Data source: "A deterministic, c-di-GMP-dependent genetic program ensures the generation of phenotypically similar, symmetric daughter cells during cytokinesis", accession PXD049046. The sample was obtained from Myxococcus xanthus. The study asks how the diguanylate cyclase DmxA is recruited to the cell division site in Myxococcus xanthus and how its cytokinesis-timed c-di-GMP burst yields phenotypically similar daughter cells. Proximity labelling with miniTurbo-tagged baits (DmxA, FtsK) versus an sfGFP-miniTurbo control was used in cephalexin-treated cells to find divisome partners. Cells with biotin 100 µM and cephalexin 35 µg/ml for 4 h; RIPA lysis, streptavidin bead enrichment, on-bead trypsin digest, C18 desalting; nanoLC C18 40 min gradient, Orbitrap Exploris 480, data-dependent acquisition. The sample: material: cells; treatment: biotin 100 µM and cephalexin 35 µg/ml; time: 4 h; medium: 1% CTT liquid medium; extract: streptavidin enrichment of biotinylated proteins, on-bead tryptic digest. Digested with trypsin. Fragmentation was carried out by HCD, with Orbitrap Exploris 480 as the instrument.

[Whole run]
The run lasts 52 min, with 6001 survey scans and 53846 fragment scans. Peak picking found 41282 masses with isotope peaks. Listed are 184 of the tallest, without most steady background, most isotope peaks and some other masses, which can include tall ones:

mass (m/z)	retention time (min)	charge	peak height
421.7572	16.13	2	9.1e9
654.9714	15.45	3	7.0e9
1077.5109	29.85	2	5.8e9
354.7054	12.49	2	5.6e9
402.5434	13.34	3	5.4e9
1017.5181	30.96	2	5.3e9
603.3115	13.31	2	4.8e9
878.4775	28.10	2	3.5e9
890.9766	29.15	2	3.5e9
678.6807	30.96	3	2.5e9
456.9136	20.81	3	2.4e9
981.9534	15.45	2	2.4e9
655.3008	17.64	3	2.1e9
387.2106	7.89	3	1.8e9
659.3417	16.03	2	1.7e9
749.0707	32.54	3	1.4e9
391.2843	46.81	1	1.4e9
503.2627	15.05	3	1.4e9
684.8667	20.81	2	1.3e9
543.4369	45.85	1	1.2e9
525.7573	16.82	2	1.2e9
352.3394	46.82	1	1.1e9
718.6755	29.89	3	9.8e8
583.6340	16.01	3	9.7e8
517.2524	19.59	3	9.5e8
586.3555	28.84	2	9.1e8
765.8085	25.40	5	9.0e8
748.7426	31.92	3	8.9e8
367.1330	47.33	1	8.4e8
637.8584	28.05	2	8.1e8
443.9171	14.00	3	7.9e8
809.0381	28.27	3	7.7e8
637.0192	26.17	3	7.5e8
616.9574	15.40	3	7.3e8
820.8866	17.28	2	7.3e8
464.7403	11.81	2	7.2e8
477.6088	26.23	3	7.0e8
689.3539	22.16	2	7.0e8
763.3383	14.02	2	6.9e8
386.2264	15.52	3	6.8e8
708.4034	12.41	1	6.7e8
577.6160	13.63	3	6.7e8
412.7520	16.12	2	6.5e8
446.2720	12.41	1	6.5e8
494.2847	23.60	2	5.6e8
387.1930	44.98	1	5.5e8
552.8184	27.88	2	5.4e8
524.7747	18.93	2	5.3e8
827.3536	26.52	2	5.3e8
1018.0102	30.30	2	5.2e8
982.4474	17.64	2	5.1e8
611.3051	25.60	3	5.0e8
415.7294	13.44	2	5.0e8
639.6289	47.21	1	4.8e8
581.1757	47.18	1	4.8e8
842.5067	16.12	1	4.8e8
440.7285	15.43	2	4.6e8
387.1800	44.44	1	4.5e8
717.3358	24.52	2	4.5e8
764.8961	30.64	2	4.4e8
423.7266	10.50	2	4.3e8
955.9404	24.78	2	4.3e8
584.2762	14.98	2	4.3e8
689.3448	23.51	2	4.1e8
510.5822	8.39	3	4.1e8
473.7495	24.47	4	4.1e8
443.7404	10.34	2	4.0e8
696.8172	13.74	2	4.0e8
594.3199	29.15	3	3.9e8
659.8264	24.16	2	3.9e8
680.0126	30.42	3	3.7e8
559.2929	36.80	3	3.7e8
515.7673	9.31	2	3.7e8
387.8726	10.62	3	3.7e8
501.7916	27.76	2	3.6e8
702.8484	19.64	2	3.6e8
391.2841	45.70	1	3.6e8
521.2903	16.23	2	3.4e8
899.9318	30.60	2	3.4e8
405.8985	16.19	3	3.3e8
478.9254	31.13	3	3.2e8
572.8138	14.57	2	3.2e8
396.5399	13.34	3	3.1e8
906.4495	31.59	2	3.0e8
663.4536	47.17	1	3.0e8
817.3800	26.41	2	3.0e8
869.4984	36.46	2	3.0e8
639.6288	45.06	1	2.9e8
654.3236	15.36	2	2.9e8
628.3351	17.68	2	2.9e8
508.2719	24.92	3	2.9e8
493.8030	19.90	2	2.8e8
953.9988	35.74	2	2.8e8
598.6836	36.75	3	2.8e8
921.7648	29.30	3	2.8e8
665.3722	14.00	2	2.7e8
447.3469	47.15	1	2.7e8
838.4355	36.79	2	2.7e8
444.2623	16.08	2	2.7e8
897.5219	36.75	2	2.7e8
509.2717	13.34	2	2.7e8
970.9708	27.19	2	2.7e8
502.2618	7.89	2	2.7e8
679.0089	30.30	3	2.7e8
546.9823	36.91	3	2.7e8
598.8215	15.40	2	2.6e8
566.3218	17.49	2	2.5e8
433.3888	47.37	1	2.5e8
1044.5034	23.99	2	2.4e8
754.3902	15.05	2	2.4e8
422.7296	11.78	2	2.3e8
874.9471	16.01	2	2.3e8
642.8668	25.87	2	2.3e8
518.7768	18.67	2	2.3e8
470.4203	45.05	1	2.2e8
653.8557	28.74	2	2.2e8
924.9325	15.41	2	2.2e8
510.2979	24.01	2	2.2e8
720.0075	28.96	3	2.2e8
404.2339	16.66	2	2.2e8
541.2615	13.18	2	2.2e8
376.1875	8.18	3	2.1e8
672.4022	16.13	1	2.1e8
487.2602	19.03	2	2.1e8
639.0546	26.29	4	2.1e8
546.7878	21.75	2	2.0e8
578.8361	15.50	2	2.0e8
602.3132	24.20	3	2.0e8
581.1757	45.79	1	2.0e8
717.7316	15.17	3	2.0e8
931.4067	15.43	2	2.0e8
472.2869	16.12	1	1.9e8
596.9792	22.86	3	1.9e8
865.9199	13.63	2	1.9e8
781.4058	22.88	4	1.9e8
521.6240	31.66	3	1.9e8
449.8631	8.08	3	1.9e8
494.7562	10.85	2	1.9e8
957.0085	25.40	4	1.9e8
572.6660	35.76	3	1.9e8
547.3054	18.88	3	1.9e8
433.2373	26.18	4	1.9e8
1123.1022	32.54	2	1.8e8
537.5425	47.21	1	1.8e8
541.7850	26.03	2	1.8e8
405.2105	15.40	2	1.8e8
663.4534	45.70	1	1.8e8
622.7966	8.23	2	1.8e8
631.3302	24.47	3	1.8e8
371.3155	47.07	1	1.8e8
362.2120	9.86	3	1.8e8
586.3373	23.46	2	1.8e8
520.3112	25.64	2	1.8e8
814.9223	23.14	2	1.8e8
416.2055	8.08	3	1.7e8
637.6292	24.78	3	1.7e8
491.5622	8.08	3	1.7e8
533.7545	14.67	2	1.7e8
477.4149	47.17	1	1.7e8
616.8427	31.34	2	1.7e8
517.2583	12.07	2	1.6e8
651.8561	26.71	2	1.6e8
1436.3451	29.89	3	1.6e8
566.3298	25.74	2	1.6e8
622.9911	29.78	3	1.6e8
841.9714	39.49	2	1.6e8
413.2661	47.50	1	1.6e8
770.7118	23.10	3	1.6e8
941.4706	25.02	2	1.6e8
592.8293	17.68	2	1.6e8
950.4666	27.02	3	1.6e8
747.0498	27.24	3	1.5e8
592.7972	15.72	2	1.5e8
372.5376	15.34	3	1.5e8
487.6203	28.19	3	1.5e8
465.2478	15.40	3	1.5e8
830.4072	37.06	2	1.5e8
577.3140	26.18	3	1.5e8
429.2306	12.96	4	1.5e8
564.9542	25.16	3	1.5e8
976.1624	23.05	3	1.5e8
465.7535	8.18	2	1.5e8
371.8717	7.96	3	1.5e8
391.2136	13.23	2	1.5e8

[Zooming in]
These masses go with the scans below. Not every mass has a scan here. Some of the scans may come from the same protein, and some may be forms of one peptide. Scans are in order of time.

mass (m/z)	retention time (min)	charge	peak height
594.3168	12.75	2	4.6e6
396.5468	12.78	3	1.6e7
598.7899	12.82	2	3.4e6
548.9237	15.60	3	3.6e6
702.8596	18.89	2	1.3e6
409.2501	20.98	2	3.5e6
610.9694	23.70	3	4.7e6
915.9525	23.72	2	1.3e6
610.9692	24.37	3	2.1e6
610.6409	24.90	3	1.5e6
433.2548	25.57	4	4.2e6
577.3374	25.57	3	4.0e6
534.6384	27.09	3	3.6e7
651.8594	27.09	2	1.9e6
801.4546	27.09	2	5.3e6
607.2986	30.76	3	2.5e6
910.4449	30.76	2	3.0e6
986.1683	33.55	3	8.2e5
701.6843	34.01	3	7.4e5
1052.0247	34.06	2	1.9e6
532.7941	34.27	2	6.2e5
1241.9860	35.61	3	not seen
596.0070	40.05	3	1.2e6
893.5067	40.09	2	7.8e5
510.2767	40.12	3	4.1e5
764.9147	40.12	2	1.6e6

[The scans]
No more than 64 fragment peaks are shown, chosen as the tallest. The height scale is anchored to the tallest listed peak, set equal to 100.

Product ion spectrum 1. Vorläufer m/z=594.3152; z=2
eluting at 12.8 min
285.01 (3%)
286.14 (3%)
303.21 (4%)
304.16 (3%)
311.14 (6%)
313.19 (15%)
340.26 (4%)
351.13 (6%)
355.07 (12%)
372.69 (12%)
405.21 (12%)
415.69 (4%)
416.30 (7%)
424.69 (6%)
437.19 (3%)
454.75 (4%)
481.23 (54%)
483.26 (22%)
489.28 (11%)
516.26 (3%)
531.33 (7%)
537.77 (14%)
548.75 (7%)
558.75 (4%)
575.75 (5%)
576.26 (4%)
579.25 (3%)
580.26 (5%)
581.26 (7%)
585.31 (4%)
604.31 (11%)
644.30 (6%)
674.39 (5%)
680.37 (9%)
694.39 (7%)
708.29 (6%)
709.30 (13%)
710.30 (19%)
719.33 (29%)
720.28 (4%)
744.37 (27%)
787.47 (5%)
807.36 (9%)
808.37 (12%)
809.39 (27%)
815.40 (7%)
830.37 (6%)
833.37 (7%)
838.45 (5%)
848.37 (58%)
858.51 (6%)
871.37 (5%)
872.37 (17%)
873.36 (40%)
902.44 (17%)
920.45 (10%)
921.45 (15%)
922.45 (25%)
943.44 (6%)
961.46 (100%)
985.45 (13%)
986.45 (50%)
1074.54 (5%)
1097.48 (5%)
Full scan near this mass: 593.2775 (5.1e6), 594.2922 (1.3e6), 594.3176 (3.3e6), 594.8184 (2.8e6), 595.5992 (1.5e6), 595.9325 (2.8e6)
Labelled peaks: 303.21 y(2)+ +RK | 489.28 y(4)+ +EG | 604.31 y(5)+ +D | 719.33 y(6)+ +D | 848.37 y(7)+ +E | 424.69 y(7)++ | 961.46 y(8)+ +I | 481.23 y(8)++ | 1074.54 y(9)+ +I | 537.77 y(9)++ | 340.26 b(3)+ +LII | 830.37 y(7)-H2O+ | 415.69 y(7)-H2O++ | 943.44 y(8)-H2O+ | 585.31 p-H2O++
Possible identities:
* LIIEDDEGRK - 99%

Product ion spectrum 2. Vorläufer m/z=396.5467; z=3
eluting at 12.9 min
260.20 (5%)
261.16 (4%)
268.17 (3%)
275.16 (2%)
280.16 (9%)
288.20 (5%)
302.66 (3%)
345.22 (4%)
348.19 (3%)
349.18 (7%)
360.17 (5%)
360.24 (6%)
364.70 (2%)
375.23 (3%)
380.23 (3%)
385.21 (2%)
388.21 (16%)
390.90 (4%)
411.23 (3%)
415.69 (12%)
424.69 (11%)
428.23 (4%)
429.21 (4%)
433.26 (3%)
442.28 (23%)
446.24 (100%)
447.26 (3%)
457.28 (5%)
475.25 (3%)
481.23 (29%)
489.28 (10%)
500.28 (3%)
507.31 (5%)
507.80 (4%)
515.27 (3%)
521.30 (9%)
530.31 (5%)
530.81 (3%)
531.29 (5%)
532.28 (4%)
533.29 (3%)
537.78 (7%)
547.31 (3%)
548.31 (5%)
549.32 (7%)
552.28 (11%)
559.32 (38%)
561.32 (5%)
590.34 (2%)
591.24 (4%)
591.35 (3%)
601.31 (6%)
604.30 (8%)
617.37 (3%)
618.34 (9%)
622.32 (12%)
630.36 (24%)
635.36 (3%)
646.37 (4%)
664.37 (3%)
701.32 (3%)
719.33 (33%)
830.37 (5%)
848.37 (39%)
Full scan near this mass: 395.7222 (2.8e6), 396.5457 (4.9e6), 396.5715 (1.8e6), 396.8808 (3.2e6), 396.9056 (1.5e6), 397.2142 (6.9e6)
The same neutral mass as scan 1, in a different charge state and at about the same time. Recurring here: that scan's y(4)+, y(5)+, y(6)+, y(7)+, y(7)++, y(8)++ and y(9)++.
Labelled peaks: 360.24 y(3)+ +GRK | 489.28 y(4)+ +E | 604.30 y(5)+ +D | 302.66 y(5)++ | 719.33 y(6)+ +D | 360.17 y(6)++ | 848.37 y(7)+ +E | 424.69 y(7)++ | 481.23 y(8)++ +I | 537.78 y(9)++ +I | 701.32 y(6)-H2O+ | 830.37 y(7)-H2O+ | 415.69 y(7)-H2O++
Possible identities:
* LIIEDDEGRK - 99%
Apparently also in the isolation window: YALPSSR (2+, m/z 397.21): 348.19 b(3)+ | 349.18 y(3)+ | 446.24 y(4)+ | 532.28 b(5)+ | 559.32 y(5)+ | 630.36 y(6)+

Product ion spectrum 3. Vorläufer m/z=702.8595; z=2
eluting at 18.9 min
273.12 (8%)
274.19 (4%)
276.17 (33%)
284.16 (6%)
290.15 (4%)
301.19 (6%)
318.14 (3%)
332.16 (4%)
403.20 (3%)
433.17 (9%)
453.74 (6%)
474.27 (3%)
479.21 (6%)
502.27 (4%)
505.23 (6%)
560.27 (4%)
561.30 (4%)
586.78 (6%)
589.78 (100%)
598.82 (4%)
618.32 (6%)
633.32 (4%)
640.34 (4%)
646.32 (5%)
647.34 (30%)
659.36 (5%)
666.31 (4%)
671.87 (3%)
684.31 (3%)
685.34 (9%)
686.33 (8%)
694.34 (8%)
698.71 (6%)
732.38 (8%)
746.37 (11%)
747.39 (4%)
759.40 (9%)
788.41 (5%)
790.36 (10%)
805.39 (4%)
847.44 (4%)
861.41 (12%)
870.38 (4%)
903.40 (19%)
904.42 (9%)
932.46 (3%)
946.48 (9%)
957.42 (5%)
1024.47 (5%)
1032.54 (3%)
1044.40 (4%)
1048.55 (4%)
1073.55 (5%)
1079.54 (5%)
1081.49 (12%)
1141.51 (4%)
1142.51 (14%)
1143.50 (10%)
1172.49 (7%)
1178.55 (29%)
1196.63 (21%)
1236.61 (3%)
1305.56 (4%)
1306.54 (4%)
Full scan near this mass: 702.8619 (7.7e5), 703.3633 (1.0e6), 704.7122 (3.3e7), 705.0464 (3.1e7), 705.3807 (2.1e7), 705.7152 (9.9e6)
Labelled peaks: 276.17 y(2)+ +TR | 505.23 y(4)+ +ND | 618.32 y(5)+ +I | 746.37 y(6)+ +Q | 861.41 y(7)+ +D | 1024.47 y(8)+ +Y | 1081.49 y(9)+ +G | 1178.55 y(10)+ +P | 589.78 y(10)++ | 646.32 y(11)++ +L | 694.34 p-NH3++ | 318.14 int. PGY | 433.17 int. PGYD
Possible identities:
* ILPGYDQINDTR - 99%

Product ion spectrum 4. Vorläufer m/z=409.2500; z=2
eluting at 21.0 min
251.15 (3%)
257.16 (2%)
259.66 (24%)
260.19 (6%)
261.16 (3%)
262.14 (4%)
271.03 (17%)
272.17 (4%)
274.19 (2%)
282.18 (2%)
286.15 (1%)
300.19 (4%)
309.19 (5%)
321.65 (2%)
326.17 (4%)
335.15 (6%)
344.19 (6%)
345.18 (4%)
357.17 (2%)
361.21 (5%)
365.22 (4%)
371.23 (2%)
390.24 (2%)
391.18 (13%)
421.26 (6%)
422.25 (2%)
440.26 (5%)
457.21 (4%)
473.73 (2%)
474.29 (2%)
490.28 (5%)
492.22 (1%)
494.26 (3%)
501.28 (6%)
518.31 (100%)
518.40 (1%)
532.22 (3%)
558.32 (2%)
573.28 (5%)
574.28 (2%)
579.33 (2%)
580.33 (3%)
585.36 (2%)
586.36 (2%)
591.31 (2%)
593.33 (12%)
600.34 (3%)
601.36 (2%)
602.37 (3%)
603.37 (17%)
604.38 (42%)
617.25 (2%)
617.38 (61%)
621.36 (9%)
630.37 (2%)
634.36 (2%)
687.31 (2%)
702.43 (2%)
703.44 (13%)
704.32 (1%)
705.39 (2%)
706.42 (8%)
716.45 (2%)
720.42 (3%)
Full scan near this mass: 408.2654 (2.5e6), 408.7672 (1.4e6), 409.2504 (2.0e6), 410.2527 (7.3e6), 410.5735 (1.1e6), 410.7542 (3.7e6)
Labelled peaks: 274.19 y(2)+ +VR | 421.26 y(3)+ +F | 518.31 y(4)+ +P | 259.66 y(4)++ | 617.38 y(5)+ +V | 309.19 y(5)++ | 716.45 y(6)+ +V | 300.19 b(3)+ +TVV | 257.16 y(2)-NH3+ | 501.28 y(4)-NH3+ | 251.15 y(4)-NH3++ | 600.34 y(5)-NH3+ | 282.18 b(3)-H2O+
Possible identities:
* TVVPFVR - 99%

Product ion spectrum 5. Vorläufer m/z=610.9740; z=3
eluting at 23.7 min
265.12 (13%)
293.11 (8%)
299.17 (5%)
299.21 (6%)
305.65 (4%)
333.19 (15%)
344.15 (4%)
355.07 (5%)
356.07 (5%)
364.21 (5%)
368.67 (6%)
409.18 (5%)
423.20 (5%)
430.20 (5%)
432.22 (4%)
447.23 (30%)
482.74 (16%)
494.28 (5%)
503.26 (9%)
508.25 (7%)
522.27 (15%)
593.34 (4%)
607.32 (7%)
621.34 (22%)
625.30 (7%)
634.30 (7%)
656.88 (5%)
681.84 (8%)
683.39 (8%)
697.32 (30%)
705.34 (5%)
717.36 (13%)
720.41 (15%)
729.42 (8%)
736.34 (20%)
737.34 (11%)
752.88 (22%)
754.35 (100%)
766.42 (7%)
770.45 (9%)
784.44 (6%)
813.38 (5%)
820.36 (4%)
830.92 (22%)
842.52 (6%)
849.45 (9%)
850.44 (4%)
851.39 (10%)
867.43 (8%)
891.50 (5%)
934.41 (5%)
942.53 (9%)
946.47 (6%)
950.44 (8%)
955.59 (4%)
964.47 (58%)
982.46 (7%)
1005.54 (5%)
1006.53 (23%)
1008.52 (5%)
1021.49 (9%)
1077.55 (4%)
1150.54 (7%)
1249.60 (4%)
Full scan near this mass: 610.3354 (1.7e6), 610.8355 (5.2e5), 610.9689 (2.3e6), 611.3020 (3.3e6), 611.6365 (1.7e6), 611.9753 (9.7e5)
Labelled peaks: 333.19 y(3)+ +GTR | 447.23 y(4)+ +N | 305.65 y(5)++ +Y | 697.32 y(6)+ +S | 754.35 y(7)+ +G | 867.43 y(8)+ +L | 982.46 y(9)+ +D | 423.20 b(4)+ | 522.27 b(5)+ +V | 621.34 b(6)+ +V | 720.41 b(7)+ +V | 849.45 b(8)+ +E | 964.47 b(9)+ +D | 482.74 b(9)++ | 1077.55 b(10)+ +L | 430.20 y(4)-NH3+ | 736.34 y(7)-H2O+ | 368.67 y(7)-H2O++ | 946.47 b(9)-H2O+ | 494.28 a(5)+ | 593.34 a(6)+ | 344.15 int. VED | 409.18 int. N(+0.98)GHV
Possible identities:
* LN(+0.98)GHVVVEDLGSYNGTR - 85%

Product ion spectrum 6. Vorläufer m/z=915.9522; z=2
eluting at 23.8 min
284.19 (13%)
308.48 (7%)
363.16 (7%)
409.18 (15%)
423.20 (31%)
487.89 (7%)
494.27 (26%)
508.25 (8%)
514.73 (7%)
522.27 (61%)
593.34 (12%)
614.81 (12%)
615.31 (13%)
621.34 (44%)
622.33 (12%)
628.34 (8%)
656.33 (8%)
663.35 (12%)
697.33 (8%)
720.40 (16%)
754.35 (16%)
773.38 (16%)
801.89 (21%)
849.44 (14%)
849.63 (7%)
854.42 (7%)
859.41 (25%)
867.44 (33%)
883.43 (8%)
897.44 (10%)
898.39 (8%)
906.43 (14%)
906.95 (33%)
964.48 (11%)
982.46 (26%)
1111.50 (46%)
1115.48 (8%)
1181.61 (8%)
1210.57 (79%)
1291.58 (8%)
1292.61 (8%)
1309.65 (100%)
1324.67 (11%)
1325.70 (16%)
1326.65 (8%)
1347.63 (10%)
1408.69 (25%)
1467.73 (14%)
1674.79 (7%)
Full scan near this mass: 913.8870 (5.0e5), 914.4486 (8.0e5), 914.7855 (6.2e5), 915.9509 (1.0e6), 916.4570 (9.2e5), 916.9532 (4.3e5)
The same neutral mass as scan 5, at another charge and at about the same time. Recurring here: scan 5's b(6)+, b(7)+, b(8)+, b(9)+, y(6)+, y(7)+, y(8)+ and y(9)+.
Labelled peaks: 697.33 y(6)+ | 754.35 y(7)+ +G | 867.44 y(8)+ +L | 982.46 y(9)+ +D | 1111.50 y(10)+ +E | 1210.57 y(11)+ +V | 1309.65 y(12)+ +V | 1408.69 y(13)+ +V | 773.38 y(14)++ +H | 801.89 y(15)++ +G | 859.41 y(16)++ +N(+0.98) | 423.20 b(4)+ | 522.27 b(5)+ +V | 621.34 b(6)+ +V | 720.40 b(7)+ +V | 849.44 b(8)+ +E | 964.48 b(9)+ +D | 1292.61 y(12)-NH3+ | 494.27 a(5)+ | 593.34 a(6)+ | 906.95 p-H2O++ | 409.18 int. N(+0.98)GHV
Possible identities:
* LN(+0.98)GHVVVEDLGSYNGTR - 98%

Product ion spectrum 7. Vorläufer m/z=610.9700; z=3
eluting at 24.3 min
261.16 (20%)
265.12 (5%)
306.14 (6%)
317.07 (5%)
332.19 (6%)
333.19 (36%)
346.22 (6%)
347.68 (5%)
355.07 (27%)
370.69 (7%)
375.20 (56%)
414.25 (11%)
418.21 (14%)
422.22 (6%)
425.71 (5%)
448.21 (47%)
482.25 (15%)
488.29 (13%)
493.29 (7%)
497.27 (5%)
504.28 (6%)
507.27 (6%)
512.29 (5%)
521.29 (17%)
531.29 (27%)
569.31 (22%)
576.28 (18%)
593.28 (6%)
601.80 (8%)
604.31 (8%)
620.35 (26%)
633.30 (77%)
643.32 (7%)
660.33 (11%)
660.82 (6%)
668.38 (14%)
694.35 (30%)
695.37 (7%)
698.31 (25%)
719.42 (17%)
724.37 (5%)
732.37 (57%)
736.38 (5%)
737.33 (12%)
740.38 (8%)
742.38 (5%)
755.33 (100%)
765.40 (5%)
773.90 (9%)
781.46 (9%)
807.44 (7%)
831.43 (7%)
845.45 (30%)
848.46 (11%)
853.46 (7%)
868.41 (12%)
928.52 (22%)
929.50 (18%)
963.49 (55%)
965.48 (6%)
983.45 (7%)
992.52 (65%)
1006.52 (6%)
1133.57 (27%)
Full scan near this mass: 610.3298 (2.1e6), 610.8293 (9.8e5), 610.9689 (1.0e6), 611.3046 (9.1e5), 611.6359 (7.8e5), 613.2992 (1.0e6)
Labelled peaks: 333.19 y(3)+ +GTR | 448.21 y(4)+ +N(+0.98) | 306.14 y(5)++ +Y | 698.31 y(6)+ +S | 755.33 y(7)+ +G | 868.41 y(8)+ +L | 422.22 b(4)+ | 521.29 b(5)+ +V | 620.35 b(6)+ +V | 719.42 b(7)+ +V | 848.46 b(8)+ +E | 963.49 b(9)+ +D | 482.25 b(9)++ | 425.71 y(8)-H2O++ | 831.43 b(8)-NH3+ | 493.29 a(5)+
Possible identities:
* LNGHVVVEDLGSYN(+0.98)GTR - 99%

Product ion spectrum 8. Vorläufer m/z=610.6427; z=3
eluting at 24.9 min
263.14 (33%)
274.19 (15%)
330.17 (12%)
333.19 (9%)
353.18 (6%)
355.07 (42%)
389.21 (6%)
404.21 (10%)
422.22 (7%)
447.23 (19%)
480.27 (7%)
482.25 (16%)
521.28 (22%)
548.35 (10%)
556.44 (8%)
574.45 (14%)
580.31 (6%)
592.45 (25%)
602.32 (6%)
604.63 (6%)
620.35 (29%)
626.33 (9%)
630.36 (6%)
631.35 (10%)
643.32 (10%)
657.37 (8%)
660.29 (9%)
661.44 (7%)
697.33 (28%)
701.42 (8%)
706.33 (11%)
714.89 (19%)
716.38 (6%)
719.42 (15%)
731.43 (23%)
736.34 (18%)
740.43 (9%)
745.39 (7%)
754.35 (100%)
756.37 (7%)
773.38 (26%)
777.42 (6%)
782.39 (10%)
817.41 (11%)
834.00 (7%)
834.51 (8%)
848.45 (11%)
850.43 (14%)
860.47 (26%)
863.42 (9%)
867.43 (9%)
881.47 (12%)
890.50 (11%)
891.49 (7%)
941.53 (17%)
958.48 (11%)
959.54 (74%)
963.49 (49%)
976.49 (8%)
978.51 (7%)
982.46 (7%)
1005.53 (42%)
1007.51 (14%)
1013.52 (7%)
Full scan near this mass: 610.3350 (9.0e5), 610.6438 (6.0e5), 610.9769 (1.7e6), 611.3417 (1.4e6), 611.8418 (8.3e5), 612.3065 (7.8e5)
Against scan 7, this peptide measures about 0.98 Da lighter. Recurring here: scan 7's b(4)+, b(5)+, b(6)+, b(7)+, b(8)+, b(9)+, b(9)++ and y(3)+. Moved by the same mass: that scan's y(4)+ to 447.23, y(6)+ to 697.33, y(7)+ to 754.35, y(8)+ to 867.43.
Labelled peaks: 333.19 y(3)+ +GTR | 447.23 y(4)+ +N | 697.33 y(6)+ +SY | 754.35 y(7)+ +G | 867.43 y(8)+ +L | 982.46 y(9)+ +D | 773.38 y(14)++ | 422.22 b(4)+ | 521.28 b(5)+ +V | 620.35 b(6)+ +V | 719.42 b(7)+ +V | 848.45 b(8)+ +E | 963.49 b(9)+ +D | 482.25 b(9)++ | 736.34 y(7)-H2O+ | 701.42 b(7)-H2O+ | 604.63 p-H2O+++
Possible identities:
* LNGHVVVEDLGSYNGTR - 99%
Apparently also in the isolation window: YVVETLIEAGK (2+, m/z 611.34): 263.14 b(2)+ | 404.21 y(4)+ | 731.43 y(7)+ | 860.47 y(8)+ | 959.54 y(9)+

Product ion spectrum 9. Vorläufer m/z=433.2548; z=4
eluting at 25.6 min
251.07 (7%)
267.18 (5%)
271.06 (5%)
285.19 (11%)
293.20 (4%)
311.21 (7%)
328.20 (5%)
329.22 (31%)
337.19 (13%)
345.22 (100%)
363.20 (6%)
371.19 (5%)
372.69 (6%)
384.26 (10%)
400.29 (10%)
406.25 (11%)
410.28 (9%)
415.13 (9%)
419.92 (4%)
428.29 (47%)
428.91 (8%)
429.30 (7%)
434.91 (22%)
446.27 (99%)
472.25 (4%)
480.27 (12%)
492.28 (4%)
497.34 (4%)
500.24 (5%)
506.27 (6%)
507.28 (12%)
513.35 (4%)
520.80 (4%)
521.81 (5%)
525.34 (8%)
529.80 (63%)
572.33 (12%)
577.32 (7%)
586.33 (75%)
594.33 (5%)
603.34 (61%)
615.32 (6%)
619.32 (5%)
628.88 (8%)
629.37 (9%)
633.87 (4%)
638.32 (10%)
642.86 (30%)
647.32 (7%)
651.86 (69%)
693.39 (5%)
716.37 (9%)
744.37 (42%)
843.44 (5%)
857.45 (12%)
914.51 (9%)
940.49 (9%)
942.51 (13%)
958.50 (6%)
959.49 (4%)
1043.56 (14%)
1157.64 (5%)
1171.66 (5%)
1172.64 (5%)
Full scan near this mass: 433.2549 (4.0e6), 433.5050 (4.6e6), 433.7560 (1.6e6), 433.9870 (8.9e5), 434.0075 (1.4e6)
Labelled peaks: 345.22 y(3)+ +IGR | 446.27 y(4)+ +T | 480.27 y(8)++ | 529.80 y(9)++ +V | 603.34 y(10)++ +F | 651.86 y(11)++ +P | 434.91 y(11)+++ | 329.22 b(3)+ +KTV | 428.29 b(4)+ +V | 525.34 b(5)+ +P | 521.81 b(9)++ | 586.33 b(10)++ +E | 642.86 b(11)++ +I | 693.39 b(12)++ +T | 328.20 y(3)-NH3+ | 942.51 y(8)-NH3+ | 520.80 y(9)-H2O++ | 594.33 y(10)-H2O++ | 311.21 b(3)-H2O+ | 410.28 b(4)-H2O+ | 577.32 b(10)-H2O++ | 633.87 b(11)-H2O++ | 400.29 a(4)+ | 497.34 a(5)+ | 500.24 int. VRDE | 615.32 int. PFVRD | 744.37 int. PFVRDE
Possible identities:
* KTVVPFVRDEITIGR - 99%

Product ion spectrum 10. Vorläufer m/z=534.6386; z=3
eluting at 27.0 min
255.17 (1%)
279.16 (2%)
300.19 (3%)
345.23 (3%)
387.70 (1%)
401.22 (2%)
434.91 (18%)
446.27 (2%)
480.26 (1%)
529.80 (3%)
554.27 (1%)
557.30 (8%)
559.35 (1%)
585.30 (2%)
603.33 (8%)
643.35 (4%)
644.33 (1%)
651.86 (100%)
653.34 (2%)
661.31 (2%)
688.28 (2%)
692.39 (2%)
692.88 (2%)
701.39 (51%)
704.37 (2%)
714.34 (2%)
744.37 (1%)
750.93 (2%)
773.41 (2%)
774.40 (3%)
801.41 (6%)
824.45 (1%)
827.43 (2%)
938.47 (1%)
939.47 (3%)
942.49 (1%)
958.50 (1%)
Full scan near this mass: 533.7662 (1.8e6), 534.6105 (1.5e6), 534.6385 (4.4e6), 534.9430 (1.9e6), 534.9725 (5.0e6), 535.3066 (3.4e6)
Relative to scan 9, this peptide measures about 128.10 Da lighter. The peaks in common include that scan's y(3)+, y(4)+, y(8)++, y(9)++, y(10)++, y(11)++ and y(11)+++. Shifted by that mass: scan 9's b(4)+ to 300.19 (b(3)+ here).
Labelled peaks: 345.23 y(3)+ +IGR | 446.27 y(4)+ +T | 559.35 y(5)+ +I | 480.26 y(8)++ +RDE | 529.80 y(9)++ +V | 603.33 y(10)++ +F | 651.86 y(11)++ +P | 434.91 y(11)+++ | 701.39 y(12)++ +V | 750.93 y(13)++ +V | 300.19 b(3)+ +TVV | 643.35 y(11)-NH3++ | 692.39 y(12)-H2O++ | 692.88 y(12)-NH3++ | 744.37 int. PFVRDE
Possible identities:
* TVVPFVRDEITIGR - 99%

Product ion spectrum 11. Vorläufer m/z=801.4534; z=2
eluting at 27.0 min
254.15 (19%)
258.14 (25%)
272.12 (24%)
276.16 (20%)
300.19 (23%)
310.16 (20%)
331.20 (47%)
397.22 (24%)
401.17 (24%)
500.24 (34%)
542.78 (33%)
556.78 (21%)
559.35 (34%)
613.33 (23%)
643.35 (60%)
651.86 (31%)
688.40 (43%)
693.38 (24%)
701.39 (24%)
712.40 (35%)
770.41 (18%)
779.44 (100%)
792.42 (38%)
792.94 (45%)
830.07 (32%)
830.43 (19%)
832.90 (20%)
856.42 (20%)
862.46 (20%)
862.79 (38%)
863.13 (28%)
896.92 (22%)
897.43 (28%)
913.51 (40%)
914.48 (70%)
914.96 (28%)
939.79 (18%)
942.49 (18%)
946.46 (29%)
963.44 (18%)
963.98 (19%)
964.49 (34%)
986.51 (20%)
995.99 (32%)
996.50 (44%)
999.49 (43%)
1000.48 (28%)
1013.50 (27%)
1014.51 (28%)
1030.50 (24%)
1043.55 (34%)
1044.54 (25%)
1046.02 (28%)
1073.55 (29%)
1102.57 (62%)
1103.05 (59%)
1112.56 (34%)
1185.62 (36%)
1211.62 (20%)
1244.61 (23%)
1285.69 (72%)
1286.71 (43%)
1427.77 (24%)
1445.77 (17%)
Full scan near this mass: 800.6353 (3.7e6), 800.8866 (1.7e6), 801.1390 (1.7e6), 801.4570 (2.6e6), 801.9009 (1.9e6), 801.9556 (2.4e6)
Same neutral mass as scan 10, at another charge and at about the same time. The peaks in common include that scan's b(3)+, y(5)+, y(11)++ and y(12)++.
Labelled peaks: 559.35 y(5)+ | 688.40 y(6)+ +E | 651.86 y(11)++ | 701.39 y(12)++ +V | 300.19 b(3)+ +TVV | 1043.55 b(9)+ | 1427.77 b(13)+ | 942.49 y(8)-NH3+ | 1285.69 y(11)-NH3+ | 643.35 y(11)-NH3++ | 792.94 p-NH3++
Possible identities:
* TVVPFVRDEITIGR - 90%

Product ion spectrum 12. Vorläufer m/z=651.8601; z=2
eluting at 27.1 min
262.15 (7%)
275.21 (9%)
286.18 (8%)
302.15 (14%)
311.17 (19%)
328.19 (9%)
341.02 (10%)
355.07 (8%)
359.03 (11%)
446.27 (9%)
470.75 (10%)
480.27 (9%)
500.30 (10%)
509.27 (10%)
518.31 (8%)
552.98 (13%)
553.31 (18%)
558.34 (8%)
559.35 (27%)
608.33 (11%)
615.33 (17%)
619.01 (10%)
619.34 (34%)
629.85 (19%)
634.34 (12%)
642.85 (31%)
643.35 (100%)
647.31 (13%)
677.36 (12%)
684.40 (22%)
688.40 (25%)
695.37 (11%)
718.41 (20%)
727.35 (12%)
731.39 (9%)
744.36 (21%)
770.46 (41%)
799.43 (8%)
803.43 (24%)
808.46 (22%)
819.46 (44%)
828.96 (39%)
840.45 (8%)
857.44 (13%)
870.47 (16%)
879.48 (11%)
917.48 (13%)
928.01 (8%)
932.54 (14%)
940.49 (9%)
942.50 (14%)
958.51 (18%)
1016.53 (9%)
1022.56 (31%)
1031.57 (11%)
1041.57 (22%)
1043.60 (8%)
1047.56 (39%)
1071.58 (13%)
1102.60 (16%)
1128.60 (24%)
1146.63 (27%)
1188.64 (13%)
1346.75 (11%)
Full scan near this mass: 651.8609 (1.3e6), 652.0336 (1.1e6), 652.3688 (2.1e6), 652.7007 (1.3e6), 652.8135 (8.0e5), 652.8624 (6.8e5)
Against scan 11, the neutral mass is about 299.19 Da lighter. The two peak together, so the shorter may have broken off the longer in the ion source. Recurring here: that scan's y(5)+ and y(6)+. Moved by the same mass: that scan's b(9)+ to 744.36 (b(6)+ here), b(13)+ to 1128.60 (b(10)+ here).
Labelled peaks: 446.27 y(4)+ | 559.35 y(5)+ +I | 688.40 y(6)+ +E | 803.43 y(7)+ +D | 480.27 y(8)++ +R | 500.30 b(4)+ | 615.33 b(5)+ +D | 744.36 b(6)+ +E | 857.44 b(7)+ +I | 958.51 b(8)+ +T | 1071.58 b(9)+ +I | 1128.60 b(10)+ +G | 328.19 y(3)-NH3+ | 942.50 y(8)-NH3+ | 1041.57 y(9)-NH3+ | 1188.64 y(10)-NH3+ | 727.35 b(6)-NH3+ | 940.49 b(8)-H2O+ | 470.75 b(8)-H2O++ | 642.85 p-H2O++ | 643.35 p-NH3++
Possible identities:
* PFVRDEITIGR - 99%

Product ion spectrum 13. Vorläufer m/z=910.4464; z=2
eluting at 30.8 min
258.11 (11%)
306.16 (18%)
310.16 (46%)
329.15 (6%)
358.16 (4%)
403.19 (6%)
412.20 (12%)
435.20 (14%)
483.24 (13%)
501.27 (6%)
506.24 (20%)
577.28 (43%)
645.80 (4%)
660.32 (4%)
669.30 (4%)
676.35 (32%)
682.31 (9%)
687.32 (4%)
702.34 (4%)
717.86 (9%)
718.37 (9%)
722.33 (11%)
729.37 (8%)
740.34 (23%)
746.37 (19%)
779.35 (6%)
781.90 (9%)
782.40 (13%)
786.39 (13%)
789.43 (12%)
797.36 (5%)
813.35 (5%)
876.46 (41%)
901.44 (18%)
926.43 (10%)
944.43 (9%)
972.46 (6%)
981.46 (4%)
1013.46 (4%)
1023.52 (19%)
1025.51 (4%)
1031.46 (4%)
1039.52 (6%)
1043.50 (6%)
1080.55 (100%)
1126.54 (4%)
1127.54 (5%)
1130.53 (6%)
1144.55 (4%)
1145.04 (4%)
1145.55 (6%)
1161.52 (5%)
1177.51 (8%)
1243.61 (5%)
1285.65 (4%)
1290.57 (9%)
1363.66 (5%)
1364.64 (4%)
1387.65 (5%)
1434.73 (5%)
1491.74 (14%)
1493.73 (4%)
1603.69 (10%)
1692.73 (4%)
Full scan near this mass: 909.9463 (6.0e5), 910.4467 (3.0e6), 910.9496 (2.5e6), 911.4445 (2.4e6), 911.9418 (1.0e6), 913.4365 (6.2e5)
Labelled peaks: 306.16 y(2)+ +MR | 435.20 y(3)+ +E | 506.24 y(4)+ +A | 577.28 y(5)+ +A | 676.35 y(6)+ +V | 789.43 y(7)+ +I | 876.46 y(8)+ +S | 1023.52 y(9)+ +F | 1080.55 y(10)+ +G | 1434.73 y(11)+ +K(+226.08) | 717.86 y(11)++ | 1491.74 y(12)+ +G | 746.37 y(12)++ | 781.90 y(13)++ +A | 258.11 b(3)+ +AGE | 329.15 b(4)+ +A | 740.34 b(6)+ +GK(+226.08) | 797.36 b(7)+ +G | 944.43 b(8)+ +F | 1031.46 b(9)+ +S | 1144.55 b(10)+ +I | 1243.61 b(11)+ +V | 722.33 b(6)-H2O+ | 779.35 b(7)-H2O+ | 926.43 b(8)-H2O+ | 1013.46 b(9)-H2O+ | 1126.54 b(10)-H2O+ | 901.44 p-H2O++ | 412.20 int. GK(+226.08) | 483.24 int. AGK(+226.08) | 718.37 y(11)++ iso1 | 782.40 y(13)++ iso1 | 1127.54 b(10)-H2O+ iso1
Possible identities:
* AGEAGK(+226.08)GFSIVAAEMR - 90%

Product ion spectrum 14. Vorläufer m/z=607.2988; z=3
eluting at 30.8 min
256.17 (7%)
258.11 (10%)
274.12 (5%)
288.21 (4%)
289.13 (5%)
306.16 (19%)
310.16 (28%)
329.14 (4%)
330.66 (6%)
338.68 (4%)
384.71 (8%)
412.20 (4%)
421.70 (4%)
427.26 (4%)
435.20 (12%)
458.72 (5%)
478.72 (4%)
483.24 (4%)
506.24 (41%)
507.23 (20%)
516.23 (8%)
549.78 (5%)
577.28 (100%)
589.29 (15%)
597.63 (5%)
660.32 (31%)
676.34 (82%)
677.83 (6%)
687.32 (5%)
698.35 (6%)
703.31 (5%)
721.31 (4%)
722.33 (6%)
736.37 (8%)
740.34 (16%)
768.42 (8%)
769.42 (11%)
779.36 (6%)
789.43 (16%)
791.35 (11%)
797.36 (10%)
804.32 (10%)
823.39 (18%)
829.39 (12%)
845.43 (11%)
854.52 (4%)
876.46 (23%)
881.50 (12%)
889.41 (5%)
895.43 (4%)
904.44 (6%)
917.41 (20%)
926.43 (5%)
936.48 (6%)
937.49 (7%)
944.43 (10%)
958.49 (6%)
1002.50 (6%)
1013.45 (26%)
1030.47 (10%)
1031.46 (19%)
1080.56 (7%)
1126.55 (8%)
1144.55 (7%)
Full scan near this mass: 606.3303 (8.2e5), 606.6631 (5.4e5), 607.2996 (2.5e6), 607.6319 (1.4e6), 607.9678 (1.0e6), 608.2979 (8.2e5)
Same neutral mass as scan 13, at another charge and at about the same time. Shared peaks include scan 13's y(2)+, y(3)+, y(4)+, y(5)+, y(6)+, y(7)+, y(8)+ and y(10)+.
Labelled peaks: 306.16 y(2)+ +MR | 435.20 y(3)+ +E | 506.24 y(4)+ +A | 577.28 y(5)+ +A | 676.34 y(6)+ +V | 338.68 y(6)++ | 789.43 y(7)+ +I | 876.46 y(8)+ +S | 1080.56 y(10)+ +GF | 258.11 b(3)+ +AGE | 329.14 b(4)+ +A | 740.34 b(6)+ +GK(+226.08) | 797.36 b(7)+ +G | 944.43 b(8)+ +F | 1031.46 b(9)+ +S | 516.23 b(9)++ | 1144.55 b(10)+ +I | 823.39 b(15)++ | 289.13 y(2)-NH3+ | 722.33 b(6)-H2O+ | 779.36 b(7)-H2O+ | 926.43 b(8)-H2O+ | 1013.45 b(9)-H2O+ | 507.23 b(9)-H2O++ | 1126.55 b(10)-H2O+ | 412.20 int. GK(+226.08) | 483.24 int. AGK(+226.08)
Possible identities:
* AGEAGK(+226.08)GFSIVAAEMR - 90%

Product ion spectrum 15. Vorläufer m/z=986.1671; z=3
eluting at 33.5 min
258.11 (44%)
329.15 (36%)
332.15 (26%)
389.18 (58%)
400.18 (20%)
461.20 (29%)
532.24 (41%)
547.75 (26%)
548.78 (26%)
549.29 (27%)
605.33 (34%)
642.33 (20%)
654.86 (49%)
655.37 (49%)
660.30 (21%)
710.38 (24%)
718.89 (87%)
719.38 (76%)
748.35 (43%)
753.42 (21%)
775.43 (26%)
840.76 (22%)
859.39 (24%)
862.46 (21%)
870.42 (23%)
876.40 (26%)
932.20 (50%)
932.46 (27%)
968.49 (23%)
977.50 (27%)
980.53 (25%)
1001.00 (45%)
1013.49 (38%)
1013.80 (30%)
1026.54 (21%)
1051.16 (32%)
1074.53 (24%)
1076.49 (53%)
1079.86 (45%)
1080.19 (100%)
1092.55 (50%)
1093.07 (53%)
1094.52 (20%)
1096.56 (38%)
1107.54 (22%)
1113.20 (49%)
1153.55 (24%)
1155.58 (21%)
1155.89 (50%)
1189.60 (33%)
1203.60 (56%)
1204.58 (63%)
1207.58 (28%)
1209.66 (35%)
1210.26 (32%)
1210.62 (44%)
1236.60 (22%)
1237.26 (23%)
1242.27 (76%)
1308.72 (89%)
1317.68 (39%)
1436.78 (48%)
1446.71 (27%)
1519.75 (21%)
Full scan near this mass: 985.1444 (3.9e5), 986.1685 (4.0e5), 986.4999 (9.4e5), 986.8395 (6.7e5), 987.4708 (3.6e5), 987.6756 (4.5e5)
Labelled peaks: 332.15 y(4)+ | 461.20 y(5)+ +E | 532.24 y(6)+ +A | 660.30 y(7)+ +Q | 1096.56 b(11)+ | 548.78 b(11)++ | 1209.66 b(12)+ +L | 605.33 b(12)++ | 1308.72 b(13)+ +V | 654.86 b(13)++ | 1436.78 b(14)+ +Q | 718.89 b(14)++ | 775.43 b(15)++ +I | 1092.55 b(21)++ | 258.11 y(3)-NH3+ | 710.38 b(14)-NH3++ | 329.15 int. QAE | 655.37 b(13)++ iso1
Possible identities:
* IAGQSPLKEGDLVQIGDYDLALQAEGAAN - 90%

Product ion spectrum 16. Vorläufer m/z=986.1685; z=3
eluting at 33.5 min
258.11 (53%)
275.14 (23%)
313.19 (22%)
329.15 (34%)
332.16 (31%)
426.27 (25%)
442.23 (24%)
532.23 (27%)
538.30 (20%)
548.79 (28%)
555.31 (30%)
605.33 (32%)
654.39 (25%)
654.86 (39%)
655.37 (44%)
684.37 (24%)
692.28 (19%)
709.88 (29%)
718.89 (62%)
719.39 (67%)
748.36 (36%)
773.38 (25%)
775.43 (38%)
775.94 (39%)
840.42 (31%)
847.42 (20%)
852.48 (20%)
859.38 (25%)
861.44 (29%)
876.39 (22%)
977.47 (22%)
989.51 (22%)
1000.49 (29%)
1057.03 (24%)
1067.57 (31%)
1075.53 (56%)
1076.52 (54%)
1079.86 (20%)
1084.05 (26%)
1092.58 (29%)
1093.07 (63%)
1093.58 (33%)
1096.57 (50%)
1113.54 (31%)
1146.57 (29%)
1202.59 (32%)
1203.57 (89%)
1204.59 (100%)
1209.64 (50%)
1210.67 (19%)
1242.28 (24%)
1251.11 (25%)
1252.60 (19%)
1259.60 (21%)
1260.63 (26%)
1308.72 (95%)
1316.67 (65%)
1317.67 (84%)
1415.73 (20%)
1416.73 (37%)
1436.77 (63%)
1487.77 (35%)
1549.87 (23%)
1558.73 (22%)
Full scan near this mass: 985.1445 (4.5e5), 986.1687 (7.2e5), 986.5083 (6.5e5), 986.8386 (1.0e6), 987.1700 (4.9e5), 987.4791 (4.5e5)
The same precursor as scan 15 and at about the same time. Recurring here: scan 15's b(12)++, b(13)+, b(13)++, b(14)+, b(14)++, b(15)++, y(4)+ and y(6)+.
Labelled peaks: 275.14 y(3)+ +AAN | 332.16 y(4)+ +G | 532.23 y(6)+ +AE | 773.38 y(8)+ +LQ | 1096.57 b(11)+ | 548.79 b(11)++ | 1209.64 b(12)+ +L | 605.33 b(12)++ | 1308.72 b(13)+ +V | 654.86 b(13)++ | 1436.77 b(14)+ +Q | 718.89 b(14)++ | 1549.87 b(15)+ +I | 775.43 b(15)++ | 861.44 b(17)++ +GD | 1000.49 b(19)++ +YD | 1057.03 b(20)++ +L | 1092.58 b(21)++ +A | 258.11 y(3)-NH3+ | 709.88 b(14)-H2O++ | 1084.05 b(21)-NH3++ | 313.19 int. ALQ | 329.15 int. QAE | 426.27 int. SPLK | 442.23 int. LQAE | 719.39 b(14)++ iso1 | 775.94 b(15)++ iso1
Possible identities:
* IAGQSPLKEGDLVQIGDYDLALQAEGAAN - 90%

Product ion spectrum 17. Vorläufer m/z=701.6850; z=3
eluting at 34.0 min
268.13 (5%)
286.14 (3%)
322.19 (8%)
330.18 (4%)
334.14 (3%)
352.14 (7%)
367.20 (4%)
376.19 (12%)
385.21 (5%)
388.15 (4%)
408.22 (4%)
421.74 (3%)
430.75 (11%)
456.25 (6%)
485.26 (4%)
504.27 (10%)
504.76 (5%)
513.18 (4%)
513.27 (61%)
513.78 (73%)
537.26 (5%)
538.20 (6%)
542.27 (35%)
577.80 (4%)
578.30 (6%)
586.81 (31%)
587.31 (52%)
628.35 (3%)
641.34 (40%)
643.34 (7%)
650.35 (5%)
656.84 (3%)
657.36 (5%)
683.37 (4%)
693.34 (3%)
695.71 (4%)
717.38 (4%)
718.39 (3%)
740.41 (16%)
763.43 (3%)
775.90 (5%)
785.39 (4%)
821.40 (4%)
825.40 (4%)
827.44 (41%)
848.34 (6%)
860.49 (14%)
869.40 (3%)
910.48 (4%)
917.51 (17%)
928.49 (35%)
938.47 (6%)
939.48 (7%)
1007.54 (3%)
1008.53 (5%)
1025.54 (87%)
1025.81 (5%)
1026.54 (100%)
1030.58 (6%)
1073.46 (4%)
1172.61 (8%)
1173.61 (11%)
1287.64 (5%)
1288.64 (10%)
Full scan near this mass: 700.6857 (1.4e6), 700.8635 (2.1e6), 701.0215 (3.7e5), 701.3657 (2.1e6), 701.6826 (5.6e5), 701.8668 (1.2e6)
Labelled peaks: 408.22 y(4)+ | 537.26 y(5)+ +E | 650.35 y(6)+ +L | 763.43 y(7)+ +L | 860.49 y(8)+ +P | 430.75 y(8)++ | 917.51 y(9)+ +G | 1030.58 y(10)+ +L | 628.35 y(12)++ +PQ | 848.34 b(7)+ | 1073.46 b(9)+ +PQ | 421.74 y(8)-H2O++
Possible identities:
* WNTTTEDPQLGPLLEGFGK - 90%
Apparently also in the isolation window: LDFPTSVVGYFR (2+, m/z 700.86): 322.19 y(2)+ | 376.19 b(3)+ | 542.27 y(4)+ | 641.34 y(5)+ | 740.41 y(6)+ | 827.44 y(7)+ | 928.49 y(8)+ | 1025.54 y(9)+ | 1172.61 y(10)+ | 1287.64 y(11)+

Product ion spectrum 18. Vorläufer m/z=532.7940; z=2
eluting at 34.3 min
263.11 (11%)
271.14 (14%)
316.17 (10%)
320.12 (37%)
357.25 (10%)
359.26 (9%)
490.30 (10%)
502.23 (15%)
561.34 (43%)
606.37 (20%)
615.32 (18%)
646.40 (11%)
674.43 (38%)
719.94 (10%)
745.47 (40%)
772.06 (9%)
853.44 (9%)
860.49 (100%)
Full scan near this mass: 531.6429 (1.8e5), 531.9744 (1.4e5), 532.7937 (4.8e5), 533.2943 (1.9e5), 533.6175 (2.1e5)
Labelled peaks: 359.26 y(3)+ +LVK | 490.30 y(4)+ +M | 561.34 y(5)+ +A | 674.43 y(6)+ +L | 745.47 y(7)+ +A | 860.49 y(8)+ +D | 320.12 b(3)+ +GFD | 316.17 int. LAM
Possible identities:
* GFDALAMLVK - 99%

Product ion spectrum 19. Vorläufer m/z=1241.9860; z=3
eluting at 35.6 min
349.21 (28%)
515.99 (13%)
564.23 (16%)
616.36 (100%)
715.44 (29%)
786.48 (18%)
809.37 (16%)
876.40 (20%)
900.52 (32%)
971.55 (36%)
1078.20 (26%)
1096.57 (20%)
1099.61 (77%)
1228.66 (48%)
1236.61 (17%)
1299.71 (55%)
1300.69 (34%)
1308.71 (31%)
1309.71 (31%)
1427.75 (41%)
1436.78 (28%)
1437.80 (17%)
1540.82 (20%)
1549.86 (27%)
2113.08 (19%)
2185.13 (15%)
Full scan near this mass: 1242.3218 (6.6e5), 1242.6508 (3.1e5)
Relative to scan 16, this peptide measures about 767.45 Da heavier. The peaks in common include scan 16's b(11)+, b(13)+, b(14)+ and b(15)+. Moved by the same mass: scan 16's y(4)+ to 1099.61 (y(12)+ here), y(6)+ to 1299.71 (y(14)+ here), y(8)+ to 1540.82 (y(16)+ here).
Labelled peaks: 349.21 y(3)+ +TTK | 616.36 y(6)+ +GPI | 715.44 y(7)+ +V | 786.48 y(8)+ +A | 900.52 y(9)+ +N | 971.55 y(10)+ +A | 1099.61 y(12)+ +GA | 1228.66 y(13)+ +E | 1299.71 y(14)+ +A | 1427.75 y(15)+ +Q | 1540.82 y(16)+ +L | 1096.57 b(11)+ | 1308.71 b(13)+ +LV | 1436.78 b(14)+ +Q | 1549.86 b(15)+ +I | 2113.08 b(20)+ | 1309.71 b(13)+ iso1
Possible identities:
* IAGQSPLKEGDLVQIGDYDLALQAEGAANAVGPITTK - 90%

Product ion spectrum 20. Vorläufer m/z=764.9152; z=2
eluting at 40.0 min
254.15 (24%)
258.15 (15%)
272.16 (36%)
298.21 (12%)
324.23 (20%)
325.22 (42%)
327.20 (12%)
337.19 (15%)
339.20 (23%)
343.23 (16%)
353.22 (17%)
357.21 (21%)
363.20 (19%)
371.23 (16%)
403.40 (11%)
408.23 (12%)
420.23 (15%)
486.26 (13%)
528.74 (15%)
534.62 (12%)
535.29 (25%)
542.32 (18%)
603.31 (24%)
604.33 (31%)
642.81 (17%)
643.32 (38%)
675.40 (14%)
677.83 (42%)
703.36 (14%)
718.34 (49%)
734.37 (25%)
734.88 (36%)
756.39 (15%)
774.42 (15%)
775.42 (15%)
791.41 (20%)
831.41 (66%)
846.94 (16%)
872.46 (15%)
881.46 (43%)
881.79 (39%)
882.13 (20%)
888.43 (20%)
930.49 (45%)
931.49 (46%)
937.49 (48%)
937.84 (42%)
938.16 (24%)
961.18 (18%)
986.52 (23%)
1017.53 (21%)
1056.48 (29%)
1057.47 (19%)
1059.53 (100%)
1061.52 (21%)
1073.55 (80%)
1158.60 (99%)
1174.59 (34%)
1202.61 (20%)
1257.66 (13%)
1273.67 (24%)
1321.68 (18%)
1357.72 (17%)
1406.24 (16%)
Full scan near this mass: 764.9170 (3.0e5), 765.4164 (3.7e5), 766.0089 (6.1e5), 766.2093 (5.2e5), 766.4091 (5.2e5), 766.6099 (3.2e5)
Labelled peaks: 603.31 y(5)+ | 718.34 y(6)+ +D | 831.41 y(7)+ +I | 930.49 y(8)+ +V | 1059.53 y(9)+ +E | 1158.60 y(10)+ +V | 1257.66 y(11)+ +V | 272.16 b(3)+ +IGT | 371.23 b(4)+ +V | 254.15 b(3)-H2O+ | 353.22 b(4)-H2O+ | 343.23 a(4)+ | 258.15 int. GTV | 357.21 int. GTVV | 931.49 y(8)+ iso1
Possible identities:
* IGTVVEVIDEIADR - 99%

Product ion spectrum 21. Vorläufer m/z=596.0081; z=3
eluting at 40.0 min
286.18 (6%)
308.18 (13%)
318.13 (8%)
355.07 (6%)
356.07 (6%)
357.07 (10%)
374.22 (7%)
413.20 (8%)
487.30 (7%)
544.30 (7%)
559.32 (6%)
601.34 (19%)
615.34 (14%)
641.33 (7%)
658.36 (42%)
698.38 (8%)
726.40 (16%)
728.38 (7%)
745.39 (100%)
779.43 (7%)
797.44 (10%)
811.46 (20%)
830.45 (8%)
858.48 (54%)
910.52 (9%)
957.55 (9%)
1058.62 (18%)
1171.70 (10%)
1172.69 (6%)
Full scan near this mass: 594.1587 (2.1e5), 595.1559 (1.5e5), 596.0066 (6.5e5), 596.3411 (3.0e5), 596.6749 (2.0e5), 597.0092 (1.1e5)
Labelled peaks: 374.22 y(3)+ +QAR | 487.30 y(4)+ +L | 601.34 y(5)+ +N | 658.36 y(6)+ +G | 745.39 y(7)+ +S | 858.48 y(8)+ +L | 957.55 y(9)+ +V | 1058.62 y(10)+ +T | 286.18 b(3)+ +AIT | 615.34 b(6)+ +DTL | 641.33 y(6)-NH3+ | 728.38 y(7)-NH3+ | 811.46 b(8)-H2O+ | 910.52 b(9)-H2O+ | 318.13 int. TDT
Possible identities:
* AITDTLLTVLSGNLQAR - 99%

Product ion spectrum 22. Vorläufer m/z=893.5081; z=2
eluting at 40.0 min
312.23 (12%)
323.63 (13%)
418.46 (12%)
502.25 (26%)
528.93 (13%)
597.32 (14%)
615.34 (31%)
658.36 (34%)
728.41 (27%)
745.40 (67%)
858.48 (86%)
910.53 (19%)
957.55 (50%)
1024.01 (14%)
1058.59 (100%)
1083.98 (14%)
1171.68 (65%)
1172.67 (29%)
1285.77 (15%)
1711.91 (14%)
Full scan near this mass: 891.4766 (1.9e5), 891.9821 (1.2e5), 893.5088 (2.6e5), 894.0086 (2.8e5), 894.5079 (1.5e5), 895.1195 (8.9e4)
The same neutral mass as scan 21, in a different charge state and at about the same time. Recurring here: scan 21's b(6)+, y(6)+, y(7)+, y(8)+ and y(9)+.
Labelled peaks: 658.36 y(6)+ | 745.40 y(7)+ +S | 858.48 y(8)+ +L | 957.55 y(9)+ +V | 1058.59 y(10)+ +T | 1171.68 y(11)+ +L | 502.25 b(5)+ | 615.34 b(6)+ +L | 728.41 b(7)+ +L | 597.32 b(6)-H2O+ | 910.53 b(9)-H2O+
Possible identities:
* AITDTLLTVLSGNLQAR - 90%

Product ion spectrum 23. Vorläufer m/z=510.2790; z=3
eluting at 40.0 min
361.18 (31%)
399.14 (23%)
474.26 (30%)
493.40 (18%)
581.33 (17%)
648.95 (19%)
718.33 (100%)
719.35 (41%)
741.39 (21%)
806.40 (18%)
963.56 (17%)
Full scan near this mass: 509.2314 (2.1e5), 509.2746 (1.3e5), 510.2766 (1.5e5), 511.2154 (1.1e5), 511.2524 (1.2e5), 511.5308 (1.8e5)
Labelled peaks: 361.18 y(3)+ +ADR | 474.26 y(4)+ +I | 718.33 y(6)+ +DE | 581.33 b(6)-H2O+
Possible identities:
* IGTVVEVIDEIADR - 60%

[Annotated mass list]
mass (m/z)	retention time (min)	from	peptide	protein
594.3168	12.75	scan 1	LIIEDDEGRK	FHA domain-containing protein (Q1A7N6)
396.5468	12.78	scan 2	LIIEDDEGRK	FHA domain-containing protein (Q1A7N6)
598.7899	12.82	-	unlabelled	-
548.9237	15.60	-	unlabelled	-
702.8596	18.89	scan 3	ILPGYDQINDTR	Tat (Twin-arginine translocation) pathway signal sequence domain protein (Q1DDK9)
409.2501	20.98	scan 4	TVVPFVR	FHA domain-containing protein (Q1A7N6)
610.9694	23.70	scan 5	LN(+0.98)GHVVVEDLGSYNGTR	FHA domain-containing protein (Q1A7N6)
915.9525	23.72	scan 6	LN(+0.98)GHVVVEDLGSYNGTR	FHA domain-containing protein (Q1A7N6)
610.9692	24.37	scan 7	LNGHVVVEDLGSYN(+0.98)GTR	FHA domain-containing protein (Q1A7N6)
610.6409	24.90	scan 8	LNGHVVVEDLGSYNGTR	FHA domain-containing protein (Q1A7N6)
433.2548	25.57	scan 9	KTVVPFVRDEITIGR	FHA domain-containing protein (Q1A7N6)
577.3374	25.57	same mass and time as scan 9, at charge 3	KTVVPFVRDEITIGR	FHA domain-containing protein (Q1A7N6)
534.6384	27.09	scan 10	TVVPFVRDEITIGR	FHA domain-containing protein (Q1A7N6)
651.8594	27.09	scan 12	PFVRDEITIGR	FHA domain-containing protein (Q1A7N6)
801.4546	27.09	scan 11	TVVPFVRDEITIGR	FHA domain-containing protein (Q1A7N6)
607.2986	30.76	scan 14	AGEAGK(+226.08)GFSIVAAEMR	frzCD
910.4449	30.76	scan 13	AGEAGK(+226.08)GFSIVAAEMR	frzCD
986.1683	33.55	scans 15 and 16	IAGQSPLKEGDLVQIGDYDLALQAEGAAN	FHA domain-containing protein (Q1A7N6)
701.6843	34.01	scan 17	WNTTTEDPQLGPLLEGFGK	frzCD
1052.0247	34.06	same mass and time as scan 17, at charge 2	WNTTTEDPQLGPLLEGFGK	frzCD
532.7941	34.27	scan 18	GFDALAMLVK	Tat (Twin-arginine translocation) pathway signal sequence domain protein (Q1DDK9)
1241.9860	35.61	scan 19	IAGQSPLKEGDLVQIGDYDLALQAEGAANAVGPITTK	FHA domain-containing protein (Q1A7N6)
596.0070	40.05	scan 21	AITDTLLTVLSGNLQAR	frzCD
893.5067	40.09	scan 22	AITDTLLTVLSGNLQAR	frzCD
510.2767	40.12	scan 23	IGTVVEVIDEIADR (uncertain)	frzCD, if the peptide is right
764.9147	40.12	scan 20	IGTVVEVIDEIADR	frzCD

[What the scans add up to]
- Scans 1, 2, 4, 5, 6, 7, 8, 9, 10, 11, 12, 15, 16 and 19: 8 peptides of FHA domain-containing protein (mxan5591, Q1A7N6). These scans cover residues 26-49, 72-88 and 94-130 of its 596 residues.
- Scans 3 and 18: 2 peptides of Tat (Twin-arginine translocation) pathway signal sequence domain protein (MXAN_1003, Q1DDK9). These scans cover residues 88-99 and 352-361 of its 476 residues.
- Scans 13, 14, 17, 20, 21 and 22: 4 peptides of Frizzy aggregation protein FrzCD (frzCD, P43500). These scans cover residues 38-54, 111-129, 246-259 and 274-289 of its 417 residues. Scan 23 may belong here too.